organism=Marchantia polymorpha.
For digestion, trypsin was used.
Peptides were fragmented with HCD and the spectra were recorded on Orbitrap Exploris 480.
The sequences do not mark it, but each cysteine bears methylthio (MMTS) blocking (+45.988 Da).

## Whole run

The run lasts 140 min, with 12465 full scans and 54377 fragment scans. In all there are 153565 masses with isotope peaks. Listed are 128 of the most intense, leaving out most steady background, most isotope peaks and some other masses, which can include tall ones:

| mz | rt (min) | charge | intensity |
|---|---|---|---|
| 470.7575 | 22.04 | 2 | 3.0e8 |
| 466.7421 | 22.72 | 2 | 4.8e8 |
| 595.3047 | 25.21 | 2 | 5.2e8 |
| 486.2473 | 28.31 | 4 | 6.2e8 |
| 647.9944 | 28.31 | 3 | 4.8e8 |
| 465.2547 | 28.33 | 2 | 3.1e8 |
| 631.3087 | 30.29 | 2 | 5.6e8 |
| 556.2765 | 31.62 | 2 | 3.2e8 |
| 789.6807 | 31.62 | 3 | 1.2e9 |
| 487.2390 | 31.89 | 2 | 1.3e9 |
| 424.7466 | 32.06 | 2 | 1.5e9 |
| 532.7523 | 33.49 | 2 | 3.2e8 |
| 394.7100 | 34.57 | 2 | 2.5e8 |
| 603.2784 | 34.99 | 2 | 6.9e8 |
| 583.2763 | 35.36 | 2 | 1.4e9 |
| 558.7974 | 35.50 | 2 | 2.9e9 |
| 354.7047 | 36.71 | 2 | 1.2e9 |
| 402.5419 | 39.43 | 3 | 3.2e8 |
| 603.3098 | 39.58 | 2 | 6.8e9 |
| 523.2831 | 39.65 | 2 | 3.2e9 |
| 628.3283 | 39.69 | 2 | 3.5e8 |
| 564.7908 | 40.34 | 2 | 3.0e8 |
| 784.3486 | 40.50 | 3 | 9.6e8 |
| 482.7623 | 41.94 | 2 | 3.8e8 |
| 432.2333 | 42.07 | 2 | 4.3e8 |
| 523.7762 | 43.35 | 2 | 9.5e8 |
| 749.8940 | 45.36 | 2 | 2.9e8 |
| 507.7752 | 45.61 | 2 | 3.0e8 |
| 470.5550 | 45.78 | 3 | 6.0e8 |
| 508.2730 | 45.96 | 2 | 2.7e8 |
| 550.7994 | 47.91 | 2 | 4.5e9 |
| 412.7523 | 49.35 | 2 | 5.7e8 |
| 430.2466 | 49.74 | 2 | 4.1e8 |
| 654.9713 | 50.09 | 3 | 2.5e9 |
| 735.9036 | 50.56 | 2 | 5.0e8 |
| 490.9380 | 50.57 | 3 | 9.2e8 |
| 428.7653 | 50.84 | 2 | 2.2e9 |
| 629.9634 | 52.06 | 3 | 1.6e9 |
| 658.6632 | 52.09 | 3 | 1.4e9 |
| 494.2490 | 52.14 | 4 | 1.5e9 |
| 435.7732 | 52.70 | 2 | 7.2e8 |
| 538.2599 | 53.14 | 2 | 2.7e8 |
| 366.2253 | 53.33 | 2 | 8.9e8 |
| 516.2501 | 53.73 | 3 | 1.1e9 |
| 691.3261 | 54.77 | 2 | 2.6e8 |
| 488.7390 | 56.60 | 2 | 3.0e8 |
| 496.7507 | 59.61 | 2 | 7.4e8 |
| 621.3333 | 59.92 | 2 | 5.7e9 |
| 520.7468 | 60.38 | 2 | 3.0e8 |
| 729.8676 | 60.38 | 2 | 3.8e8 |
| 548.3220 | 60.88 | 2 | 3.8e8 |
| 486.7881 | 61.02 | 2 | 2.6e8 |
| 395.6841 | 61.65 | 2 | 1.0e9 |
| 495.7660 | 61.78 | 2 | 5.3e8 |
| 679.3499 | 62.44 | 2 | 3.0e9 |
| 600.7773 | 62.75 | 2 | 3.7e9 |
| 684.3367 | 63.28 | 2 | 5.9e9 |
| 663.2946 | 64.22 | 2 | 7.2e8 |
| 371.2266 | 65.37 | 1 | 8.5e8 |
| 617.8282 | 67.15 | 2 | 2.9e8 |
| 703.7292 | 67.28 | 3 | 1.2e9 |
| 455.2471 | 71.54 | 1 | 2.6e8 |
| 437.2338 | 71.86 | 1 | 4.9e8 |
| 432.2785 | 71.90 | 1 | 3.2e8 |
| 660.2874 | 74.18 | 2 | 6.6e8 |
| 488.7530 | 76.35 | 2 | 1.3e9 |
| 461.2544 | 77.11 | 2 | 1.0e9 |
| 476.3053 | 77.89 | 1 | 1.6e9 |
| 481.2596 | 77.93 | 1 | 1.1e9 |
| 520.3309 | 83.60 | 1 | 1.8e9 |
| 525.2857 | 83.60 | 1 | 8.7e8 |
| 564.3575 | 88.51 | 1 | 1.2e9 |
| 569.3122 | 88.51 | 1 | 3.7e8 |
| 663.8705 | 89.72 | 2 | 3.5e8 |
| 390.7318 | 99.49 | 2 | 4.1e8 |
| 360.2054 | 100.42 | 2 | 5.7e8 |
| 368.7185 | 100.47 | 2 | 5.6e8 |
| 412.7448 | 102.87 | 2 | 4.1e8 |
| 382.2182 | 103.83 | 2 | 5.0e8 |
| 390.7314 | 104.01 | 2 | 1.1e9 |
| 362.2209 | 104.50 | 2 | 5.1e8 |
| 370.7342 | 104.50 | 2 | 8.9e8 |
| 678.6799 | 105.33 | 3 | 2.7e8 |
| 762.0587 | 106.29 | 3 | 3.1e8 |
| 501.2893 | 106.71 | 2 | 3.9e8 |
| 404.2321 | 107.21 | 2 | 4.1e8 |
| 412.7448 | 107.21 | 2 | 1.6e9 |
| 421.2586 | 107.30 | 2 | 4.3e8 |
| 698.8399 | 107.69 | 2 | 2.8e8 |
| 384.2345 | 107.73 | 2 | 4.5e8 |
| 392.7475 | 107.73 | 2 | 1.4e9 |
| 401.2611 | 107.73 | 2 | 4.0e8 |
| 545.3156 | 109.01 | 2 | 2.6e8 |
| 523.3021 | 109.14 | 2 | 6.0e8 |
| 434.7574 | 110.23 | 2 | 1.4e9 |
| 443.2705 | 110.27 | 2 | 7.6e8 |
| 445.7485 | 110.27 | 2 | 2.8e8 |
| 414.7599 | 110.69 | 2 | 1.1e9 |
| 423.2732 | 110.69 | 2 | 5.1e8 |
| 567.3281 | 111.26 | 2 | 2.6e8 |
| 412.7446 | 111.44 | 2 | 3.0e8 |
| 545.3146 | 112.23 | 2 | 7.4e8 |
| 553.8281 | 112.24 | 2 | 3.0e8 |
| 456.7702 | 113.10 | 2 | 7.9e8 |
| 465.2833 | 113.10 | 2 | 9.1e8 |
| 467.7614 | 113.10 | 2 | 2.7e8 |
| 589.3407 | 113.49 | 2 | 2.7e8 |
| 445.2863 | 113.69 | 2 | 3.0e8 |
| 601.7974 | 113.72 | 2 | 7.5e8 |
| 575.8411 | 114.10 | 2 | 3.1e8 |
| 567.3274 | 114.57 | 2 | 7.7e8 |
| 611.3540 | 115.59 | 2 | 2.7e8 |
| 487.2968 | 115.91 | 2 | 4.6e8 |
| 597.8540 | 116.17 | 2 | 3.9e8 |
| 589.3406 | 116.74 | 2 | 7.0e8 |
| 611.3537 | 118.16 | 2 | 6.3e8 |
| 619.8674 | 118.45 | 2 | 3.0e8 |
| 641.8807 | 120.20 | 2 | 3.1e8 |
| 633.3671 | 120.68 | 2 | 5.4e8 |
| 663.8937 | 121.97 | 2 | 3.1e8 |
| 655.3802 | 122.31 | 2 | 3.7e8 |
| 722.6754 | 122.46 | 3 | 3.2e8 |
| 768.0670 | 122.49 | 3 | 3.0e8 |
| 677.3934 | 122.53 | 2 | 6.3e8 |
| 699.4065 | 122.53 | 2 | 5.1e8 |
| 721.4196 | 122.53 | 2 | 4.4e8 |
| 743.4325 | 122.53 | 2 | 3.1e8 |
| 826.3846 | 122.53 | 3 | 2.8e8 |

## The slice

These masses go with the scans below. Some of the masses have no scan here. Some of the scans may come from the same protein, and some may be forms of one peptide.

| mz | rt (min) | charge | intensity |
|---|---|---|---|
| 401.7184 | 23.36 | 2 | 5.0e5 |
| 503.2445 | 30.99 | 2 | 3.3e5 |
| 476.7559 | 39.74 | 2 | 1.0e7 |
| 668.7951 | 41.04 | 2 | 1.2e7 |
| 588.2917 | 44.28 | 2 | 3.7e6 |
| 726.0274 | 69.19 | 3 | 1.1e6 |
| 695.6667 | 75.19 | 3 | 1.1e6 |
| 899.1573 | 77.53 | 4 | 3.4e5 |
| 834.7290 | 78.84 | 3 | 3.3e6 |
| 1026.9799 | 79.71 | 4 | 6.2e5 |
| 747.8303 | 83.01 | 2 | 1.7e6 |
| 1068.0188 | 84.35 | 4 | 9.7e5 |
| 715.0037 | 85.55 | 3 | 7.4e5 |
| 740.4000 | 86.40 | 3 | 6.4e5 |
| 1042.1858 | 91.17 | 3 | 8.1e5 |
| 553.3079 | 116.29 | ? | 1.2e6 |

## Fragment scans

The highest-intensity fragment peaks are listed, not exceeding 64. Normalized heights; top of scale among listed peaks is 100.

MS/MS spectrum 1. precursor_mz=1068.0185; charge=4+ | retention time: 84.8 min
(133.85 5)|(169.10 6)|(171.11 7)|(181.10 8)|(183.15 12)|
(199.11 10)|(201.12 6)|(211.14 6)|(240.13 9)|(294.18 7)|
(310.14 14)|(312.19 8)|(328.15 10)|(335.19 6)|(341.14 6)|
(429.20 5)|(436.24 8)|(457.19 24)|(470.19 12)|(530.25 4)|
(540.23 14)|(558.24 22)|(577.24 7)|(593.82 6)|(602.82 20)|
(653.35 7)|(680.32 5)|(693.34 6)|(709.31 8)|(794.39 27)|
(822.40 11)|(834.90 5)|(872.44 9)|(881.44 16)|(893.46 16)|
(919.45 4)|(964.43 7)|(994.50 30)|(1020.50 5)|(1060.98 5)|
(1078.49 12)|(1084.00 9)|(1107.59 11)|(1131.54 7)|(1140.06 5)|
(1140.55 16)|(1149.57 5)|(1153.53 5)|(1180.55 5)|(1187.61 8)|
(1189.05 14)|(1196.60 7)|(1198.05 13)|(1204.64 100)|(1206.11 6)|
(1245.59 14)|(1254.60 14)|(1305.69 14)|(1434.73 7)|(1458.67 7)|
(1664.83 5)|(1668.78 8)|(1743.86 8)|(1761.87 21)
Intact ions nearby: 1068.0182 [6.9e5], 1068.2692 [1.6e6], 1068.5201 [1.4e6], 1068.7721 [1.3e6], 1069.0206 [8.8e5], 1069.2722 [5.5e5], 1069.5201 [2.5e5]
Explained peaks: 169.10 -> int PA; 171.11 -> int TP-CO; 181.10 -> int TP-H2O; 183.15 -> int PL-CO; 199.11 -> int TP; 201.12 -> a(2); 211.14 -> int PL; 240.13 -> int PAA; 294.18 -> int TPL-H2O; 310.14 -> int PTE-H2O; 312.19 -> int TPL; 328.15 -> int PTE; 335.19 -> y(3); 341.14 -> int PEN; 429.20 -> int ETTP; 436.24 -> y(4); 457.19 -> int PTEE; 470.19 -> int PENE; 558.24 -> int PTEET; 577.24 -> int PSS(ph)PK; 593.82 -> y(11)-H2O 2+; 602.82 -> y(11) 2+; 653.35 -> y(12) 2+; 680.32 -> int PLPENE; 693.34 -> y(6); 794.39 -> y(7); 834.90 -> b(15)-H2O 2+; 872.44 -> y(16)-H2O 2+; 881.44 -> y(16) 2+; 893.46 -> y(8); 919.45 -> b(9)-H3PO4; 994.50 -> y(9); 1078.49 -> b(19) 2+; 1107.59 -> y(10); 1153.53 -> b(21)-H2O 2+; 1187.61 -> y(11)-NH3; 1189.05 -> b(22)-H2O 2+; 1198.05 -> b(22) 2+; 1204.64 -> y(11); 1245.59 -> b(23)-H2O 2+; 1254.60 -> b(23) 2+; 1305.69 -> y(12); 1434.73 -> y(13); 1664.83 -> y(15); 1668.78 -> b(15)-H2O; 1743.86 -> y(16)-H2O; 1761.87 -> y(16)
Match: EVPSS(ph)PKPDKETTPLPENEPAAIPTEETPLTVTQETSTK
Reliability: possible, 55%
Alternative assignments: EVPS(ph)SPKPDKETTPLPENEPAAIPTEETPLTVTQETSTK - unlikely, 15%; EVPSSPKPDKETT(ph)PLPENEPAAIPTEETPLTVTQETSTK - unlikely, 10%; none of these - unlikely, 20%
The site of the modification is ambiguous.

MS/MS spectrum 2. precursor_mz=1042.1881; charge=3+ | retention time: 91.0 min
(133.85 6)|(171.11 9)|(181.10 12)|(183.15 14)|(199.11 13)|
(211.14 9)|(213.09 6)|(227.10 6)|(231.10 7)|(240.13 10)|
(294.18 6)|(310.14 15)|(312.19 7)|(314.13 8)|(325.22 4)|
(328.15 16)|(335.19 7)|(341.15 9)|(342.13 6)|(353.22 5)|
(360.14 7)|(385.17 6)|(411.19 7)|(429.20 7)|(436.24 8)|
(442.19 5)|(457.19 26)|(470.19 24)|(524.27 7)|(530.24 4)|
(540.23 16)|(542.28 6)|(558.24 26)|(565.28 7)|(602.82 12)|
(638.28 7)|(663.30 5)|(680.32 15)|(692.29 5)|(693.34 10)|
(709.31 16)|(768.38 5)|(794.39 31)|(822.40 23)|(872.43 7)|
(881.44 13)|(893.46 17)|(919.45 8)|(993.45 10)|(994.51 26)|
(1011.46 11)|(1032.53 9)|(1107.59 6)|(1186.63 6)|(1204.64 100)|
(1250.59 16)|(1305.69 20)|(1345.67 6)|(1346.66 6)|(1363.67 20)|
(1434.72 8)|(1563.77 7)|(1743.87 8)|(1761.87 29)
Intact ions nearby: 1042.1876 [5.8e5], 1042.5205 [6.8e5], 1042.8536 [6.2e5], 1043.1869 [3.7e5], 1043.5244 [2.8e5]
Explained peaks: 171.11 -> int TP-CO; 181.10 -> int TP-H2O; 183.15 -> int PL-CO; 199.11 -> int TP; 211.14 -> int PL; 213.09 -> b(2)-H2O; 227.10 -> int PE; 231.10 -> b(2); 240.13 -> int PAA; 294.18 -> int TPL-H2O; 310.14 -> int PTE-H2O; 312.19 -> int TPL; 314.13 -> b(3)-H2O; 328.15 -> int PTE; 335.19 -> y(3); 341.15 -> int PEN; 342.13 -> int TEE-H2O; 353.22 -> int PAAI; 360.14 -> int TEE; 411.19 -> b(4)-H2O; 429.20 -> b(4); 436.24 -> y(4); 457.19 -> int PTEE; 470.19 -> int PENE; 524.27 -> b(5)-H2O; 542.28 -> b(5); 558.24 -> int PTEET; 565.28 -> y(5); 602.82 -> y(11) 2+; 638.28 -> int PENEPA; 680.32 -> int PLPENE; 693.34 -> y(6); 768.38 -> b(7); 794.39 -> y(7); 872.43 -> y(16)-H2O 2+; 881.44 -> y(16) 2+; 893.46 -> y(8); 993.45 -> b(9)-H2O; 994.51 -> y(9); 1011.46 -> b(9); 1107.59 -> y(10); 1186.63 -> y(11)-H2O; 1204.64 -> y(11); 1250.59 -> b(12); 1305.69 -> y(12); 1345.67 -> b(13)-H2O; 1346.66 -> b(13)-NH3; 1363.67 -> b(13); 1434.72 -> y(13); 1563.77 -> y(14); 1743.87 -> y(16)-H2O; 1761.87 -> y(16)
Match: ETTPLPENEPAAIPTEETPLTVTQETSTK
Reliability: confident, 99%

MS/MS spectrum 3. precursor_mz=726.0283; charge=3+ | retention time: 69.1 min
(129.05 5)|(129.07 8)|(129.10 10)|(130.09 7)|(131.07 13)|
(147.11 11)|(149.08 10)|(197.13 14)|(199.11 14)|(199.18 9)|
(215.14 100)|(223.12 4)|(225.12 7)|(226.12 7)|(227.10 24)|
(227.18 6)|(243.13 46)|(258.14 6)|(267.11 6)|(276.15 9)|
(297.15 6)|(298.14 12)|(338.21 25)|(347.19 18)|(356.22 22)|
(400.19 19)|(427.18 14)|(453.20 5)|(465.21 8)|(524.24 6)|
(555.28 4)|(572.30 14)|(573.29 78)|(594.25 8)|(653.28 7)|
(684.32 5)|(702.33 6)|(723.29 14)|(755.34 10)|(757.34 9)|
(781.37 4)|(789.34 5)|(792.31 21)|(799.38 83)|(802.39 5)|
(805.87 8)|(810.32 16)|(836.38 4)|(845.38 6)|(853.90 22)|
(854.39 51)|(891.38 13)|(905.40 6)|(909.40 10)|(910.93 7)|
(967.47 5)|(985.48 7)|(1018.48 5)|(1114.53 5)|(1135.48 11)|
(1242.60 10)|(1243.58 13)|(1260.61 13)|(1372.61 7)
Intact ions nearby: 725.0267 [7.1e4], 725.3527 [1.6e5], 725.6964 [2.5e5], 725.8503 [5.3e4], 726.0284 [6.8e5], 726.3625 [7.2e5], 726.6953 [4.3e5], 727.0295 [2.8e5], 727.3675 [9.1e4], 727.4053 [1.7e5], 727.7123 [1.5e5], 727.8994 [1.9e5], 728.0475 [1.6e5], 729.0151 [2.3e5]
Explained peaks: 129.10 -> y(1)-H2O; 130.09 -> y(1)-NH3; 147.11 -> y(1); 197.13 -> int VP; 199.11 -> int PT; 199.18 -> int IL-CO; 215.14 -> a(2); 225.12 -> b(2)-H2O; 227.10 -> int PE; 227.18 -> int IL; 243.13 -> b(2); 258.14 -> y(2)-H2O; 267.11 -> int HE; 276.15 -> y(2); 298.14 -> int PEA; 338.21 -> b(3)-H2O; 347.19 -> y(3); 356.22 -> b(3); 400.19 -> y(7) 2+; 427.18 -> int EPEA; 453.20 -> int PEPE; 465.21 -> int PTHE; 524.24 -> int PEPEA; 555.28 -> y(5)-H2O; 573.29 -> y(5); 594.25 -> int PTHEE; 653.28 -> int PEPEAE; 684.32 -> y(6)-H2O; 702.33 -> y(6); 723.29 -> int PTHEEE; 755.34 -> y(13) 2+; 781.37 -> y(7)-H2O; 799.38 -> y(7); 802.39 -> b(14) 2+; 805.87 -> y(14) 2+; 845.38 -> y(15)-H2O 2+; 854.39 -> y(15) 2+; 910.93 -> y(16) 2+; 967.47 -> y(17) 2+; 985.48 -> y(9); 1114.53 -> y(10); 1260.61 -> b(11)-H2O; 1372.61 -> y(12)
Match: EILLPTHEEESVPEPEAEK
Reliability: confident, 99%

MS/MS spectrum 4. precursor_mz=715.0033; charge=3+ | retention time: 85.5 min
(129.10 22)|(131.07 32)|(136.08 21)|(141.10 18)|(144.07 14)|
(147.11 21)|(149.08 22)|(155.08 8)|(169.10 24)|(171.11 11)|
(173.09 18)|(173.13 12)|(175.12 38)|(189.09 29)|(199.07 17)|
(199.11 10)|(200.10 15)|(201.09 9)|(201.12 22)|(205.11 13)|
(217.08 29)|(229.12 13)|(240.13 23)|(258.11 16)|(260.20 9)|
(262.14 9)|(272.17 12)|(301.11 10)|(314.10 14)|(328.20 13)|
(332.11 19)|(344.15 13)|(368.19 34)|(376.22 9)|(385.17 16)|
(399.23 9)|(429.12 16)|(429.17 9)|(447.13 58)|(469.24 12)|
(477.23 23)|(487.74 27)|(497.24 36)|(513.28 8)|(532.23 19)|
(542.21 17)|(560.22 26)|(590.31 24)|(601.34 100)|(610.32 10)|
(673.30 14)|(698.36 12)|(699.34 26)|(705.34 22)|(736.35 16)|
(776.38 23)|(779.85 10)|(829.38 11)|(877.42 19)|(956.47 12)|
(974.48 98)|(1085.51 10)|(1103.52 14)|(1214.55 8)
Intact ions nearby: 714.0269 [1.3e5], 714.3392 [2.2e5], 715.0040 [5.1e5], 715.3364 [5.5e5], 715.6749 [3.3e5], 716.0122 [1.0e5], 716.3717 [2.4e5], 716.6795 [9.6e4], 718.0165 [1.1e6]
Explained peaks: 129.10 -> y(1)-H2O; 141.10 -> int PA-CO; 147.11 -> y(1); 155.08 -> int TA-H2O; 169.10 -> int PA; 171.11 -> int PT-CO; 173.09 -> int TA; 173.13 -> int LS-CO; 189.09 -> a(2); 199.07 -> b(2)-H2O; 199.11 -> int PT; 200.10 -> int AQ; 201.12 -> int LS; 217.08 -> b(2); 229.12 -> int DI; 240.13 -> int PAA; 258.11 -> int QE; 262.14 -> y(2); 314.10 -> b(3)-H2O; 332.11 -> b(3); 344.15 -> int DDI; 368.19 -> int PAAQ; 385.17 -> int PTAD; 429.12 -> b(4)-H2O; 447.13 -> b(4); 477.23 -> y(4); 487.74 -> y(9) 2+; 497.24 -> int PAAQE; 532.23 -> a(5); 542.21 -> b(5)-H2O; 560.22 -> b(5); 590.31 -> y(5); 673.30 -> b(6); 705.34 -> y(6); 776.38 -> y(7); 877.42 -> y(8); 956.47 -> y(9)-H2O; 974.48 -> y(9); 1085.51 -> y(10)-H2O; 1103.52 -> y(10); 1214.55 -> y(11)-NH3
Match: DTDDILPAAQEPTADLSQDK
Reliability: confident, 99%

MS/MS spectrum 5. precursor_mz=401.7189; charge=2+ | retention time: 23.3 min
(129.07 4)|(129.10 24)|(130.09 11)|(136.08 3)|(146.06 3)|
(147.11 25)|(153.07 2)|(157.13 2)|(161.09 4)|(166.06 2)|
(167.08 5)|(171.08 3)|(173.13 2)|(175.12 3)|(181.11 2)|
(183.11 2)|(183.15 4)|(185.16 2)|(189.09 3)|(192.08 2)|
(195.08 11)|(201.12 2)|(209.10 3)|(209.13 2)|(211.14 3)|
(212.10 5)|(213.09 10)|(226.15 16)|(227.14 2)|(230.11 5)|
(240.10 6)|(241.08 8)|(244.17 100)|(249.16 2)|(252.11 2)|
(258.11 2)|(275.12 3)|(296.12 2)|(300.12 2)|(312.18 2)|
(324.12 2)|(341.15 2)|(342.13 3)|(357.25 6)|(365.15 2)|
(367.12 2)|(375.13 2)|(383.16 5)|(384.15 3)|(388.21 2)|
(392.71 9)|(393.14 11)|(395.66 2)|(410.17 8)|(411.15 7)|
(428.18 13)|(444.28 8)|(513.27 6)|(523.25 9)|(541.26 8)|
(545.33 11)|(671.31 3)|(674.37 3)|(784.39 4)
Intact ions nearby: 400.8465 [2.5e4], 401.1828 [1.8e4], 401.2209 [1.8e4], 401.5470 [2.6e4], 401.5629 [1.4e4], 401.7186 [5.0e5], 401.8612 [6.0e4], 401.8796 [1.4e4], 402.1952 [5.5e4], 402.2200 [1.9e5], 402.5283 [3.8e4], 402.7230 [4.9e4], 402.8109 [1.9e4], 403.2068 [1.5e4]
Explained peaks: 129.10 -> y(1)-H2O; 130.09 -> y(1)-NH3; 147.11 -> y(1); 161.09 -> int TS-CO; 171.08 -> int TS-H2O; 173.13 -> int SI-CO; 183.11 -> int SI-H2O; 183.15 -> int IP-CO; 189.09 -> int TS; 201.12 -> int SI; 211.14 -> int IP; 226.15 -> y(2)-H2O; 227.14 -> y(2)-NH3; 230.11 -> a(2); 240.10 -> b(2)-H2O; 241.08 -> b(2)-NH3; 244.17 -> y(2); 258.11 -> b(2); 341.15 -> b(3)-H2O; 342.13 -> b(3)-NH3; 357.25 -> y(3); 392.71 -> parent-H2O 2+; 428.18 -> b(4)-H2O; 444.28 -> y(4); 541.26 -> b(5)-H2O; 545.33 -> y(5); 674.37 -> y(6)
Match: QETSIPK
Reliability: confident, 99%

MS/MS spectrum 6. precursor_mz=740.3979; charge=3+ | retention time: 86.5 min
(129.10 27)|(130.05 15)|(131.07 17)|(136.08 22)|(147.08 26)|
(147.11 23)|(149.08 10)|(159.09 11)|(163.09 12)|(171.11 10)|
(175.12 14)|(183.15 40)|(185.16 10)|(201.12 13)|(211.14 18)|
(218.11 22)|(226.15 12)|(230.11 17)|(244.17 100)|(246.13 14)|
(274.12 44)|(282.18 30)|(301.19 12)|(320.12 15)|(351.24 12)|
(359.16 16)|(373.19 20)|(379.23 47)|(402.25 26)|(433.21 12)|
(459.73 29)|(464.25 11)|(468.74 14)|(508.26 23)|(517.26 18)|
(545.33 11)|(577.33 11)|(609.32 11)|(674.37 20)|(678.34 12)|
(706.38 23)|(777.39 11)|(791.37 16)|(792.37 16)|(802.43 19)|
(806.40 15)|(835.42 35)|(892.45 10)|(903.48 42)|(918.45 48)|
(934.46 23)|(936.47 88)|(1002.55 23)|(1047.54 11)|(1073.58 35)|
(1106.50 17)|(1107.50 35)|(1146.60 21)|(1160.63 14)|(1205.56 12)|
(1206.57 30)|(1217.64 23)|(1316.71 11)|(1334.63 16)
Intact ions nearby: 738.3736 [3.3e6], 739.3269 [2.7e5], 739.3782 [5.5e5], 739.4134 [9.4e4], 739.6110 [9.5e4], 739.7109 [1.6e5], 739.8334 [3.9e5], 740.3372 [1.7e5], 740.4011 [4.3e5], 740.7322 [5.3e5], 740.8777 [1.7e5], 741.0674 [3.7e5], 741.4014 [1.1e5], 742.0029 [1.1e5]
Compared with scan 5, this peptide measures about 1416.75 Da heavier. Recurring here: scan 5's y(1), y(2), y(5) and y(6).
Explained peaks: 129.10 -> y(1)-H2O; 147.11 -> y(1); 171.11 -> int AV; 183.15 -> int IP-CO; 201.12 -> int VT; 211.14 -> int IP; 226.15 -> y(2)-H2O; 230.11 -> int TQ; 244.17 -> y(2); 282.18 -> int PAI; 351.24 -> a(4); 359.16 -> int TQE; 379.23 -> b(4); 545.33 -> y(5); 577.33 -> b(6); 609.32 -> int PAIPTE; 674.37 -> y(6); 706.38 -> b(7); 802.43 -> y(7); 835.42 -> b(8); 903.48 -> y(8); 918.45 -> b(9)-H2O; 936.47 -> b(9); 1002.55 -> y(9); 1073.58 -> y(10); 1146.60 -> b(11); 1217.64 -> b(12); 1316.71 -> b(13)
Match: PPAIPTEETPIAVTQETSIPK
Reliability: confident, 99%

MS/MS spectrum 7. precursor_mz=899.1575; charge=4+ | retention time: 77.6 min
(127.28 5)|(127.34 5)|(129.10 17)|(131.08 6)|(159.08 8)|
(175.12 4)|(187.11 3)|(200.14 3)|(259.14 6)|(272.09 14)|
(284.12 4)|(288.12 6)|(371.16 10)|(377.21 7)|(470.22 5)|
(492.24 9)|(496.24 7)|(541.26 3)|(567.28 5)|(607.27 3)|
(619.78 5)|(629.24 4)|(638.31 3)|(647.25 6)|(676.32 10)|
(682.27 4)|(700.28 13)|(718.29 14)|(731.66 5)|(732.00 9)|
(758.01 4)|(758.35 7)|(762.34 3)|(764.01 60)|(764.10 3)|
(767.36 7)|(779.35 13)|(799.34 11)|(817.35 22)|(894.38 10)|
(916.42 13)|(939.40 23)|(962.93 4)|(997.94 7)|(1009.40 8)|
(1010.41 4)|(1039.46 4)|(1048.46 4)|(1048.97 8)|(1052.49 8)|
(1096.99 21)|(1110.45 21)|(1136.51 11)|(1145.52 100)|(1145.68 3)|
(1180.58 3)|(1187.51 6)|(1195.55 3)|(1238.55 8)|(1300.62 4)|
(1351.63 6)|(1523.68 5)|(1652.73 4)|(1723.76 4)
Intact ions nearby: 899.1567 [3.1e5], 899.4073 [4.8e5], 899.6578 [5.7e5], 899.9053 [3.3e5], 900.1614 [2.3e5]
Explained peaks: 131.08 -> a(2); 159.08 -> b(2); 175.12 -> y(1); 187.11 -> int VS; 259.14 -> y(2)-NH3; 288.12 -> b(3); 377.21 -> y(3); 470.22 -> int PTAEA; 492.24 -> y(4); 496.24 -> int PPTAE; 541.26 -> int PTAEAA; 567.28 -> int PPTAEA; 607.27 -> y(5); 619.78 -> y(11) 2+; 629.24 -> b(6)-H2O; 647.25 -> b(6); 676.32 -> y(12) 2+; 700.28 -> b(7)-H2O; 718.29 -> b(7); 731.66 -> y(21) 3+; 732.00 -> y(21) 3+ isotope; 762.34 -> y(14) 2+; 764.01 -> y(22) 3+; 779.35 -> y(7); 799.34 -> b(8)-H2O; 817.35 -> b(8); 894.38 -> y(8); 916.42 -> b(9); 997.94 -> y(19) 2+; 1009.40 -> y(9); 1039.46 -> y(20)-H2O 2+; 1048.46 -> y(20) 2+; 1048.97 -> y(20) 2+ isotope; 1096.99 -> y(21) 2+; 1110.45 -> y(10); 1136.51 -> y(22)-H2O 2+; 1145.52 -> y(22) 2+; 1187.51 -> b(12)-H2O; 1238.55 -> y(11); 1351.63 -> y(12); 1523.68 -> y(14); 1652.73 -> y(15); 1723.76 -> y(16)
Match: SAEEETAVVSDSVPPTAEAAEGDIKTDDTADDTTR
Reliability: confident, 99%

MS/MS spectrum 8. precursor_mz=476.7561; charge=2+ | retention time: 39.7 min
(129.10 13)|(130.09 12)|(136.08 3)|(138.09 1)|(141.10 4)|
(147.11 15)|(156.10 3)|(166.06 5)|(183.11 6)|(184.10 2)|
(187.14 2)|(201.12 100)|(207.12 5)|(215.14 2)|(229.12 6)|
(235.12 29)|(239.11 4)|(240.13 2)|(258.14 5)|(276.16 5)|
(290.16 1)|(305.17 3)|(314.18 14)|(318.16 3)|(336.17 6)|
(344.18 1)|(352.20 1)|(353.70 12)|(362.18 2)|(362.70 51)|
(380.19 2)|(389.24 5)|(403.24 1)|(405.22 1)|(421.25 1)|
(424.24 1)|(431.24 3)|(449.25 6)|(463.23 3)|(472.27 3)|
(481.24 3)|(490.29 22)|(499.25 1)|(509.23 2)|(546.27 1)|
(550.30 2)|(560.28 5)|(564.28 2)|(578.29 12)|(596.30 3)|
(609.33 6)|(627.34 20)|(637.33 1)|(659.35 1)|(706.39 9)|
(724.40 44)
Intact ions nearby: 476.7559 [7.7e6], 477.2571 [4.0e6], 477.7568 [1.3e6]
Explained peaks: 129.10 -> y(1)-H2O; 130.09 -> y(1)-NH3; 147.11 -> y(1); 187.14 -> int TL-CO; 201.12 -> a(2); 207.12 -> int PH-CO; 215.14 -> int TL; 229.12 -> b(2); 235.12 -> int PH; 239.11 -> int HT; 258.14 -> y(2)-H2O; 276.16 -> y(2); 305.17 -> y(5)-H2O 2+; 314.18 -> y(5) 2+; 318.16 -> int PHT-H2O; 336.17 -> int PHT; 344.18 -> int TLE; 352.20 -> int HTL; 353.70 -> y(6)-H2O 2+; 362.70 -> y(6) 2+; 389.24 -> y(3); 449.25 -> int LPHT; 463.23 -> b(4); 472.27 -> y(4)-H2O; 481.24 -> int HTLE; 490.29 -> y(4); 546.27 -> b(5)-H2O; 564.28 -> b(5); 578.29 -> int PHTLE; 609.33 -> y(5)-H2O; 627.34 -> y(5); 659.35 -> b(6)-H2O; 706.39 -> y(6)-H2O; 724.40 -> y(6)
Match: DLPHTLEK
Reliability: confident, 99%

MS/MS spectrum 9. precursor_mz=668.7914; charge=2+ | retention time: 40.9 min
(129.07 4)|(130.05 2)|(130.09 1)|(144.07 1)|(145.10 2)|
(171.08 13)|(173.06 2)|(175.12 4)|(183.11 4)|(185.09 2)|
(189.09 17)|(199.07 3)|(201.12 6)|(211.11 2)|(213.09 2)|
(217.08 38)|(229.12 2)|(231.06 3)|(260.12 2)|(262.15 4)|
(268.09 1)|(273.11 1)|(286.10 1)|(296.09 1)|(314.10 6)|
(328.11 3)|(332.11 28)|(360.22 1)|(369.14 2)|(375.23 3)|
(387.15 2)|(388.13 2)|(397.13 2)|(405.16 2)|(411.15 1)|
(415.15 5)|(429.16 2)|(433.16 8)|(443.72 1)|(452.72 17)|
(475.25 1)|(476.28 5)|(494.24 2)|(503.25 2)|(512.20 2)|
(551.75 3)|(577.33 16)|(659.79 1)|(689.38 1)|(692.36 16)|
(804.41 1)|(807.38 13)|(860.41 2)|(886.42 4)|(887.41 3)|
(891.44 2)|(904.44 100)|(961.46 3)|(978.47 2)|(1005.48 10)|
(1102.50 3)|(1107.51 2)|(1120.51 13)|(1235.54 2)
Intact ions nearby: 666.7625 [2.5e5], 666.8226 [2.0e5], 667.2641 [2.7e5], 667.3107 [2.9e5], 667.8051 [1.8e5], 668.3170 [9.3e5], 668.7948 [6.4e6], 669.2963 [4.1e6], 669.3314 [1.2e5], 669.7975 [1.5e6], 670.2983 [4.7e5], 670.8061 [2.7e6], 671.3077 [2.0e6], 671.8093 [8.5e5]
Explained peaks: 175.12 -> y(1); 183.11 -> int LS-H2O; 185.09 -> int PD-CO; 189.09 -> a(2); 199.07 -> b(2)-H2O; 201.12 -> int LS; 213.09 -> int PD; 217.08 -> b(2); 231.06 -> int DD; 262.15 -> y(2); 314.10 -> b(3)-H2O; 328.11 -> int PDD; 332.11 -> b(3); 375.23 -> y(3); 405.16 -> a(4); 415.15 -> b(4)-H2O; 429.16 -> int DDTP; 433.16 -> b(4); 443.72 -> y(8)-H2O 2+; 452.72 -> y(8) 2+; 476.28 -> y(4); 494.24 -> y(9)-H2O 2+; 503.25 -> y(9) 2+; 512.20 -> b(5)-H2O; 551.75 -> y(10)-H2O 2+; 577.33 -> y(5); 659.79 -> parent-H2O 2+; 692.36 -> y(6); 807.38 -> y(7); 886.42 -> y(8)-H2O; 887.41 -> y(8)-NH3; 904.44 -> y(8); 1005.48 -> y(9); 1102.50 -> y(10)-H2O; 1120.51 -> y(10); 1235.54 -> y(11)
Match: TDDTPDDTTLSR
Reliability: probable, 90%

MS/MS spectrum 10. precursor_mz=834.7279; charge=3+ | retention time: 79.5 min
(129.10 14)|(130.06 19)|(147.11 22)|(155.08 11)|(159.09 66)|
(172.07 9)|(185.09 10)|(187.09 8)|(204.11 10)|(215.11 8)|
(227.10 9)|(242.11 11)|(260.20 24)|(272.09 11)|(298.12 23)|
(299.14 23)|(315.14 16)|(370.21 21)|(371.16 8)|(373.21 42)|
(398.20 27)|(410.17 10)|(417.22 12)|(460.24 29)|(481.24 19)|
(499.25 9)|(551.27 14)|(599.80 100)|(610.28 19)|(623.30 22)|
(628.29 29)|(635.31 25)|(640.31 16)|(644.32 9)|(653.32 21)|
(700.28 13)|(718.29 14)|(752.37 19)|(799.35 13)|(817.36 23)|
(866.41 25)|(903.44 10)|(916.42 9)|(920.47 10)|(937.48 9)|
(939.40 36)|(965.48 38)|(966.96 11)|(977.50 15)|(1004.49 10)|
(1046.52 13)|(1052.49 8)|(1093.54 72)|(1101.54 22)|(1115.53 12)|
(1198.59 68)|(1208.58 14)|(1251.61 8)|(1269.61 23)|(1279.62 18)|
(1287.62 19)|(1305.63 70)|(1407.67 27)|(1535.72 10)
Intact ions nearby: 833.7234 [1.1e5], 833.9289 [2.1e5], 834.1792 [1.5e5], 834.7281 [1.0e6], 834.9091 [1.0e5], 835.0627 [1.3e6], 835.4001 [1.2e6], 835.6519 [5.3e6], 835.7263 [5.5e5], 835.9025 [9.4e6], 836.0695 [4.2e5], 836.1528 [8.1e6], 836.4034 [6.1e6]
Against scan 7, this peptide measures about 1091.44 Da lighter. The peaks in common include scan 7's b(7), b(8) and b(9). Moved by the same mass, divided by the ion's charge: scan 7's y(11) to 147.11 (y(1) here), y(12) to 260.20 (y(2) here), y(21) 2+ to 551.27 (y(11) 2+ here), y(22) 2+ to 599.80 (y(12) 2+ here).
Explained peaks: 129.10 -> y(1)-H2O; 147.11 -> y(1); 260.20 -> y(2); 551.27 -> y(11) 2+; 599.80 -> y(12) 2+; 700.28 -> b(7)-H2O; 718.29 -> b(7); 799.35 -> b(8)-H2O; 817.36 -> b(8); 903.44 -> y(9); 916.42 -> b(9); 1004.49 -> y(10); 1101.54 -> y(11); 1198.59 -> y(12)
Match: SAEEETAVVSDSVPPTAEAAEGDIK
Reliability: probable, 90%

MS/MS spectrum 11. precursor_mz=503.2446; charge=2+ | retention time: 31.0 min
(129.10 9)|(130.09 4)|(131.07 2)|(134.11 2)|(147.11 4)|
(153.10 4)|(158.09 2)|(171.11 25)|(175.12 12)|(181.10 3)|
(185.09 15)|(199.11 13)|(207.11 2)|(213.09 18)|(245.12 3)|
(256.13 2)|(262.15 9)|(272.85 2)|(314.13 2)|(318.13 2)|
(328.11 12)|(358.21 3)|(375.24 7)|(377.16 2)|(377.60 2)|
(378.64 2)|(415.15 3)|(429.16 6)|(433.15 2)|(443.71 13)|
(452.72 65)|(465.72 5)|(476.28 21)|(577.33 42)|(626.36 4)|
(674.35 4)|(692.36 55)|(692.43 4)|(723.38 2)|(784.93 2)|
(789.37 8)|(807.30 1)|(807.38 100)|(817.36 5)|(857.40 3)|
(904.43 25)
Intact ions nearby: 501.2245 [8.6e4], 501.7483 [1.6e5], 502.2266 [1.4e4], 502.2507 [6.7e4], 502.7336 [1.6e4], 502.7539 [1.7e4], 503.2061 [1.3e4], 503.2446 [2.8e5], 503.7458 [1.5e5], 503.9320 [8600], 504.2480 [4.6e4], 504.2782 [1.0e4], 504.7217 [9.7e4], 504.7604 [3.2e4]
Compared with scan 9, this peptide measures about 331.09 Da lighter. The peaks in common include that scan's y(2), y(3), y(4), y(5), y(6), y(7), y(8) and y(8) 2+.
Explained peaks: 158.09 -> y(1)-NH3; 171.11 -> a(2); 175.12 -> y(1); 181.10 -> b(2)-H2O; 185.09 -> int PD-CO; 199.11 -> b(2); 213.09 -> int PD; 245.12 -> y(2)-NH3; 262.15 -> y(2); 314.13 -> b(3); 318.13 -> int DTT; 328.11 -> int PDD; 358.21 -> y(3)-NH3; 375.24 -> y(3); 429.16 -> b(4); 443.71 -> y(8)-H2O 2+; 452.72 -> y(8) 2+; 476.28 -> y(4); 577.33 -> y(5); 674.35 -> y(6)-H2O; 692.36 -> y(6); 789.37 -> y(7)-H2O; 807.38 -> y(7); 904.43 -> y(8)
Match: TPDDTTLSR
Reliability: confident, 99%

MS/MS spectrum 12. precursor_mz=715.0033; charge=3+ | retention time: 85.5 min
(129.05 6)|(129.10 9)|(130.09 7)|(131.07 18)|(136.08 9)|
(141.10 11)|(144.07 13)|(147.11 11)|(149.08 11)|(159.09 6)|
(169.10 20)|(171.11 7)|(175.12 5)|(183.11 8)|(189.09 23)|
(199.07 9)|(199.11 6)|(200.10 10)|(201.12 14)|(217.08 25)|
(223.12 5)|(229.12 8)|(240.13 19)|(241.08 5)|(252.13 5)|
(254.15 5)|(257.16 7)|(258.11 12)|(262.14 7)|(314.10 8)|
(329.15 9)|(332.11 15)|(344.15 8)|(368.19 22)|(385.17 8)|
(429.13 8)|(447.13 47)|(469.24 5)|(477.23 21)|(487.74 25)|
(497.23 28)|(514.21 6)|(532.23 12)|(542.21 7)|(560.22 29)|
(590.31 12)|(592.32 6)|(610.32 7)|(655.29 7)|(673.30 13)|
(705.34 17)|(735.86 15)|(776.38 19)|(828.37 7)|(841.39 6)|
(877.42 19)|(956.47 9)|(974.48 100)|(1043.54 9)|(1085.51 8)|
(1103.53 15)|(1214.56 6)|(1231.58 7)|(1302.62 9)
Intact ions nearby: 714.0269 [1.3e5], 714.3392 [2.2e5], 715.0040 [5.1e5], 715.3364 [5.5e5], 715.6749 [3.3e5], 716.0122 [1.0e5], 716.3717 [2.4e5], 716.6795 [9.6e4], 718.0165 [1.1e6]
The same precursor as scan 4 and at about the same time. Recurring here: that scan's y(4), y(5), y(6), y(7), y(8), y(9), y(9) 2+ and y(10).
Explained peaks: 129.10 -> y(1)-H2O; 130.09 -> y(1)-NH3; 141.10 -> int PA-CO; 147.11 -> y(1); 169.10 -> int PA; 171.11 -> int PT-CO; 183.11 -> int LS-H2O; 189.09 -> a(2); 199.07 -> b(2)-H2O; 199.11 -> int PT; 200.10 -> int AQ; 201.12 -> int LS; 217.08 -> b(2); 229.12 -> int DI; 240.13 -> int PAA; 258.11 -> int QE; 262.14 -> y(2); 314.10 -> b(3)-H2O; 329.15 -> int AQE; 332.11 -> b(3); 344.15 -> int DDI; 368.19 -> int PAAQ; 385.17 -> int PTAD; 429.13 -> b(4)-H2O; 447.13 -> b(4); 477.23 -> y(4); 487.74 -> y(9) 2+; 497.23 -> int PAAQE; 532.23 -> a(5); 542.21 -> b(5)-H2O; 560.22 -> b(5); 590.31 -> y(5); 655.29 -> b(6)-H2O; 673.30 -> b(6); 705.34 -> y(6); 735.86 -> y(14) 2+; 776.38 -> y(7); 841.39 -> b(8); 877.42 -> y(8); 956.47 -> y(9)-H2O; 974.48 -> y(9); 1085.51 -> y(10)-H2O; 1103.53 -> y(10); 1231.58 -> y(11); 1302.62 -> y(12)
Match: DTDDILPAAQEPTADLSQDK
Reliability: confident, 99%

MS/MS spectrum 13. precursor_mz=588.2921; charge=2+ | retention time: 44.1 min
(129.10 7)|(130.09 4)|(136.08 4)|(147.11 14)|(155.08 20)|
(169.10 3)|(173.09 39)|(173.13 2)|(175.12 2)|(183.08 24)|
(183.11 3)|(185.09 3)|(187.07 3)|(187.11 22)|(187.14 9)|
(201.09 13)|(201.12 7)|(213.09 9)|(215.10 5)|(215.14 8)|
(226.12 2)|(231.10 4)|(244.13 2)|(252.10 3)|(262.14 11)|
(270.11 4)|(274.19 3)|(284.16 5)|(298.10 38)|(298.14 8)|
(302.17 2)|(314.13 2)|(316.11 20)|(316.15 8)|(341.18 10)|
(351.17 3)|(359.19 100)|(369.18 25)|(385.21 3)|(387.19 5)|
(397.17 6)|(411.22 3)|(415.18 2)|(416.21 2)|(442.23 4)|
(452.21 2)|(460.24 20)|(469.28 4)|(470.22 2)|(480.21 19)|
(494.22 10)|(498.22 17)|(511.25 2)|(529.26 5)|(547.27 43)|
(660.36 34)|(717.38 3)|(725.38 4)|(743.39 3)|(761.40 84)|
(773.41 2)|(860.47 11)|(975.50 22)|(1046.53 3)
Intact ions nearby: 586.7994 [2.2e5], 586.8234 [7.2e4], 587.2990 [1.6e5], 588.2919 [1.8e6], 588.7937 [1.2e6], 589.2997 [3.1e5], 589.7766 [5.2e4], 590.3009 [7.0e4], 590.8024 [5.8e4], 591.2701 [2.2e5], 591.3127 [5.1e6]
Explained peaks: 129.10 -> y(1)-H2O; 130.09 -> y(1)-NH3; 147.11 -> y(1); 173.09 -> a(2); 173.13 -> int VT-CO; 183.08 -> b(2)-H2O; 183.11 -> int VT-H2O; 185.09 -> int PD-CO; 187.07 -> int AD; 187.11 -> int DV-CO; 187.14 -> int TI-CO; 201.09 -> b(2); 201.12 -> int VT; 213.09 -> int PD; 215.10 -> int DV; 215.14 -> int TI; 244.13 -> y(2)-H2O; 262.14 -> y(2); 284.16 -> int TIS-H2O; 298.10 -> b(3)-H2O; 298.14 -> int DVT-H2O; 302.17 -> int TIS; 314.13 -> int TPD; 316.11 -> b(3); 316.15 -> int DVT; 341.18 -> y(3)-H2O; 359.19 -> y(3); 387.19 -> a(4); 397.17 -> b(4)-H2O; 415.18 -> b(4); 442.23 -> y(4)-H2O; 460.24 -> y(4); 498.22 -> b(5)-H2O; 529.26 -> y(5)-H2O; 547.27 -> y(5); 660.36 -> y(6); 743.39 -> y(7)-H2O; 761.40 -> y(7); 860.47 -> y(8); 975.50 -> y(9); 1046.53 -> y(10)
Match: EADVTISTPDK
Reliability: confident, 99%

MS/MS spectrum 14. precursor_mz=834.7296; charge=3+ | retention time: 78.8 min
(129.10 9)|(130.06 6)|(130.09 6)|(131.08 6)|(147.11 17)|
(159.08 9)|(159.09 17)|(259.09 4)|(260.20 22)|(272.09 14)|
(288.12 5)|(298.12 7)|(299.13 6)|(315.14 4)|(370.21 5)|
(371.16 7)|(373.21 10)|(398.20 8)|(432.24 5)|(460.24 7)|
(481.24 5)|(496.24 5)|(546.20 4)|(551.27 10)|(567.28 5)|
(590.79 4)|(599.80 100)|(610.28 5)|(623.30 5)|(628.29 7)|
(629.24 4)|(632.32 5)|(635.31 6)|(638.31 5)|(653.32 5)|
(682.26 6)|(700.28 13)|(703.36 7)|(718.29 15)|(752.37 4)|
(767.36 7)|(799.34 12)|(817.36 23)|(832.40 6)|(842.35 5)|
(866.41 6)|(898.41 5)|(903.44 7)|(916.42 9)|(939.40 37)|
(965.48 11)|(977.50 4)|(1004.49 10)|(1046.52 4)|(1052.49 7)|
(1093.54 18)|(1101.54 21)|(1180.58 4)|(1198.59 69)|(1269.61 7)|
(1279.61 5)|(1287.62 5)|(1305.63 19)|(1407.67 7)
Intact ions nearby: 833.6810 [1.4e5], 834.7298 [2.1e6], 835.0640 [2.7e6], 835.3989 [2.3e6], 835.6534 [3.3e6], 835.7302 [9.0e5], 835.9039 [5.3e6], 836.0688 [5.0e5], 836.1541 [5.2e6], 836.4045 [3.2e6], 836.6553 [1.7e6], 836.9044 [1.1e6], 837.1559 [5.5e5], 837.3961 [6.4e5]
Same precursor as scan 10. Shared peaks include scan 10's y(1), y(2), y(9), y(10), y(11), y(11) 2+, y(12) and y(12) 2+.
Explained peaks: 129.10 -> y(1)-H2O; 130.09 -> y(1)-NH3; 131.08 -> a(2); 147.11 -> y(1); 159.08 -> b(2); 259.09 -> int EE; 260.20 -> y(2); 288.12 -> b(3); 432.24 -> y(4); 496.24 -> int PPTAE; 546.20 -> b(5); 551.27 -> y(11) 2+; 567.28 -> int PPTAEA; 590.79 -> y(12)-H2O 2+; 599.80 -> y(12) 2+; 629.24 -> b(6)-H2O; 632.32 -> y(6); 700.28 -> b(7)-H2O; 703.36 -> y(7); 718.29 -> b(7); 799.34 -> b(8)-H2O; 817.36 -> b(8); 832.40 -> y(8); 898.41 -> b(9)-H2O; 903.44 -> y(9); 916.42 -> b(9); 1004.49 -> y(10); 1101.54 -> y(11); 1180.58 -> y(12)-H2O; 1198.59 -> y(12)
Match: SAEEETAVVSDSVPPTAEAAEGDIK
Reliability: confident, 99%

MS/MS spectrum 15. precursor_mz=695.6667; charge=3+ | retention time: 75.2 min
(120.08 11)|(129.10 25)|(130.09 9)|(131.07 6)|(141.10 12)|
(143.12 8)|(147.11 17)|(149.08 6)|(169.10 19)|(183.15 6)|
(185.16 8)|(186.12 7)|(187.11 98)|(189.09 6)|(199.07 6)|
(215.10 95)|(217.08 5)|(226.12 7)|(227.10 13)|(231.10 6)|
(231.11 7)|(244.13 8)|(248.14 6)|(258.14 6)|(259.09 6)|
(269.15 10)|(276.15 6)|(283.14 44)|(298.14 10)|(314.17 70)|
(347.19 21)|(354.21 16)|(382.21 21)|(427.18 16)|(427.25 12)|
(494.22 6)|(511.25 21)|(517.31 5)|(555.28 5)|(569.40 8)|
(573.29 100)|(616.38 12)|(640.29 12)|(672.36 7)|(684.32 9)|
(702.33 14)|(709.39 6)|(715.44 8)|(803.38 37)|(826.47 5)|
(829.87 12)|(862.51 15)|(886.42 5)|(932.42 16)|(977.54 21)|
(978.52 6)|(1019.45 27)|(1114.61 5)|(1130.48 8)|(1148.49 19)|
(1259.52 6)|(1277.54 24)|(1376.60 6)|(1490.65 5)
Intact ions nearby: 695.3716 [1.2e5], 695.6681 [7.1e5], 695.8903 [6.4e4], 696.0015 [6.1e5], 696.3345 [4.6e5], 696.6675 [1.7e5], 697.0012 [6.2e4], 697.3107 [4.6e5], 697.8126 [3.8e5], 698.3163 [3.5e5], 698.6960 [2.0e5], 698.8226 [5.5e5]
Explained peaks: 129.10 -> y(1)-H2O; 130.09 -> y(1)-NH3; 141.10 -> int PA-CO; 147.11 -> y(1); 169.10 -> int PA; 187.11 -> a(2); 189.09 -> int ES-CO; 199.07 -> int ES-H2O; 215.10 -> b(2); 217.08 -> int ES; 227.10 -> int EP; 231.10 -> int ET; 258.14 -> y(2)-H2O; 259.09 -> int EE; 276.15 -> y(2); 283.14 -> int PAN; 298.14 -> int PEA; 314.17 -> b(3); 347.19 -> y(3); 382.21 -> int PANV; 427.18 -> int EPEA; 427.25 -> b(4); 511.25 -> int PANVE; 555.28 -> y(5)-H2O; 573.29 -> y(5); 640.29 -> int PANVEE; 684.32 -> y(6)-H2O; 702.33 -> y(6); 709.39 -> b(7); 803.38 -> y(7); 829.87 -> y(15) 2+; 886.42 -> y(16) 2+; 932.42 -> y(8); 1019.45 -> y(9); 1130.48 -> y(10)-H2O; 1148.49 -> y(10); 1259.52 -> y(11)-H2O; 1277.54 -> y(11); 1376.60 -> y(12); 1490.65 -> y(13)
Match: DVVLPANVEESETEPEAEK
Reliability: confident, 99%

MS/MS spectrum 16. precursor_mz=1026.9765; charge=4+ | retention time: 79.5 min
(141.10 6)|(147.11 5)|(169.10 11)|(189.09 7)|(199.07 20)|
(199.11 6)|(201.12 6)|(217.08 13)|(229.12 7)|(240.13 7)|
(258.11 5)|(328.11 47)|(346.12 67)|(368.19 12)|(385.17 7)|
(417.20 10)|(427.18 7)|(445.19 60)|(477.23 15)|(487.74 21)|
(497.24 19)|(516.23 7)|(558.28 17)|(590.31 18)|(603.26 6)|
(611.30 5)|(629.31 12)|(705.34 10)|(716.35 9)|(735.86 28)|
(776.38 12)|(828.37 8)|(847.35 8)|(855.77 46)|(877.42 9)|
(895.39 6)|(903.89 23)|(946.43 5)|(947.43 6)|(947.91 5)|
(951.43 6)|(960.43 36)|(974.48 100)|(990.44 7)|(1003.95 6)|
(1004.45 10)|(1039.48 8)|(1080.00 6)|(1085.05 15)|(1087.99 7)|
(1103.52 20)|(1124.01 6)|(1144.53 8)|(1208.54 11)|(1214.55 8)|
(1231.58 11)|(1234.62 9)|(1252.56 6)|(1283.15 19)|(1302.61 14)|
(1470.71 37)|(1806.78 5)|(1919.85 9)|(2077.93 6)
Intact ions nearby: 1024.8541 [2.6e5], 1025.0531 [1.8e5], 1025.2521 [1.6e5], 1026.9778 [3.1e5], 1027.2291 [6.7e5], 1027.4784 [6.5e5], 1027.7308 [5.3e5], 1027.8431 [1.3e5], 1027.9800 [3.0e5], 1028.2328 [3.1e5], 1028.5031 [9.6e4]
Against scan 4, this peptide measures about 1961.89 Da heavier. The peaks in common include that scan's y(4), y(5), y(6), y(7), y(8), y(9), y(9) 2+ and y(10).
Explained peaks: 141.10 -> int PA-CO; 147.11 -> y(1); 169.10 -> int PA; 189.09 -> a(2); 199.07 -> b(2)-H2O; 199.11 -> int PT; 201.12 -> int LS; 217.08 -> b(2); 229.12 -> int EV; 240.13 -> int PAA; 258.11 -> int EQ; 328.11 -> b(3)-H2O; 346.12 -> b(3); 368.19 -> int PAAQ; 385.17 -> int PTAD; 417.20 -> a(4); 427.18 -> b(4)-H2O; 445.19 -> b(4); 477.23 -> y(4); 487.74 -> y(9) 2+; 497.24 -> int PAAQE; 558.28 -> b(5); 590.31 -> y(5); 611.30 -> b(6)-H2O; 629.31 -> b(6); 705.34 -> y(6); 716.35 -> b(7); 735.86 -> y(14) 2+; 776.38 -> y(7); 877.42 -> y(8); 974.48 -> y(9); 1039.48 -> b(19) 2+; 1103.52 -> y(10); 1214.55 -> y(11)-NH3; 1231.58 -> y(11); 1252.56 -> b(23)-H2O 2+; 1302.61 -> y(12); 1470.71 -> y(14); 2077.93 -> b(19)
Match: DTEVIASPPTNAEQHDEKDTDDILPAAQEPTADLSQDK
Reliability: probable, 90%

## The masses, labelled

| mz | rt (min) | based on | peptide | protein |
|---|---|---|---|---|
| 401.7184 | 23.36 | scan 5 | QETSIPK | Uncharacterized protein (A0A2R6WKH0) |
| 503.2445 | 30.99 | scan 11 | TPDDTTLSR | Uncharacterized protein (A0A2R6WKH0) |
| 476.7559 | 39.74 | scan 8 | DLPHTLEK | Uncharacterized protein (A0A2R6WKH0) |
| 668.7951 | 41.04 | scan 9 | TDDTPDDTTLSR | Uncharacterized protein (A0A2R6WKH0) |
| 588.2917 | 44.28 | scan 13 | EADVTISTPDK | Uncharacterized protein (A0A2R6WKH0) |
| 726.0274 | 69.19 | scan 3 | EILLPTHEEESVPEPEAEK | Uncharacterized protein (A0A2R6WKH0) |
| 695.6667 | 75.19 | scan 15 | DVVLPANVEESETEPEAEK | Uncharacterized protein (A0A2R6WKH0) |
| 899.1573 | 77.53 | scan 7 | SAEEETAVVSDSVPPTAEAAEGDIKTDDTADDTTR | Uncharacterized protein (A0A2R6WKH0) |
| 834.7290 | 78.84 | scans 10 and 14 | SAEEETAVVSDSVPPTAEAAEGDIK | Uncharacterized protein (A0A2R6WKH0) |
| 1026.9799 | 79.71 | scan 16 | DTEVIASPPTNAEQHDEKDTDDILPAAQEPTADLSQDK | Uncharacterized protein (A0A2R6WKH0) |
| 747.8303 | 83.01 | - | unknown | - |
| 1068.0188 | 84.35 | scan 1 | EVPSS(ph)PKPDKETTPLPENEPAAIPTEETPLTVTQETSTK (site uncertain) | Uncharacterized protein (A0A2R6WKH0) |
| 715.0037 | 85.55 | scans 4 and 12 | DTDDILPAAQEPTADLSQDK | Uncharacterized protein (A0A2R6WKH0) |
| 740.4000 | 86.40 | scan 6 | PPAIPTEETPIAVTQETSIPK | Uncharacterized protein (A0A2R6WKH0) |
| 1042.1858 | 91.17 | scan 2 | ETTPLPENEPAAIPTEETPLTVTQETSTK | Uncharacterized protein (A0A2R6WKH0) |
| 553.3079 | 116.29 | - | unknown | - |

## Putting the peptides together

- Scans 1, 2, 3, 4, 5, 6, 7, 8, 9, 10, 11, 12, 13, 14, 15 and 16: 14 peptides of Uncharacterized protein (MARPO_0081s0068, A0A2R6WKH0). These scans cover residues 852-890, 978-1008, 1064-1144, 1147-1165, 1185-1205 and 1235-1245 of its 9934 residues.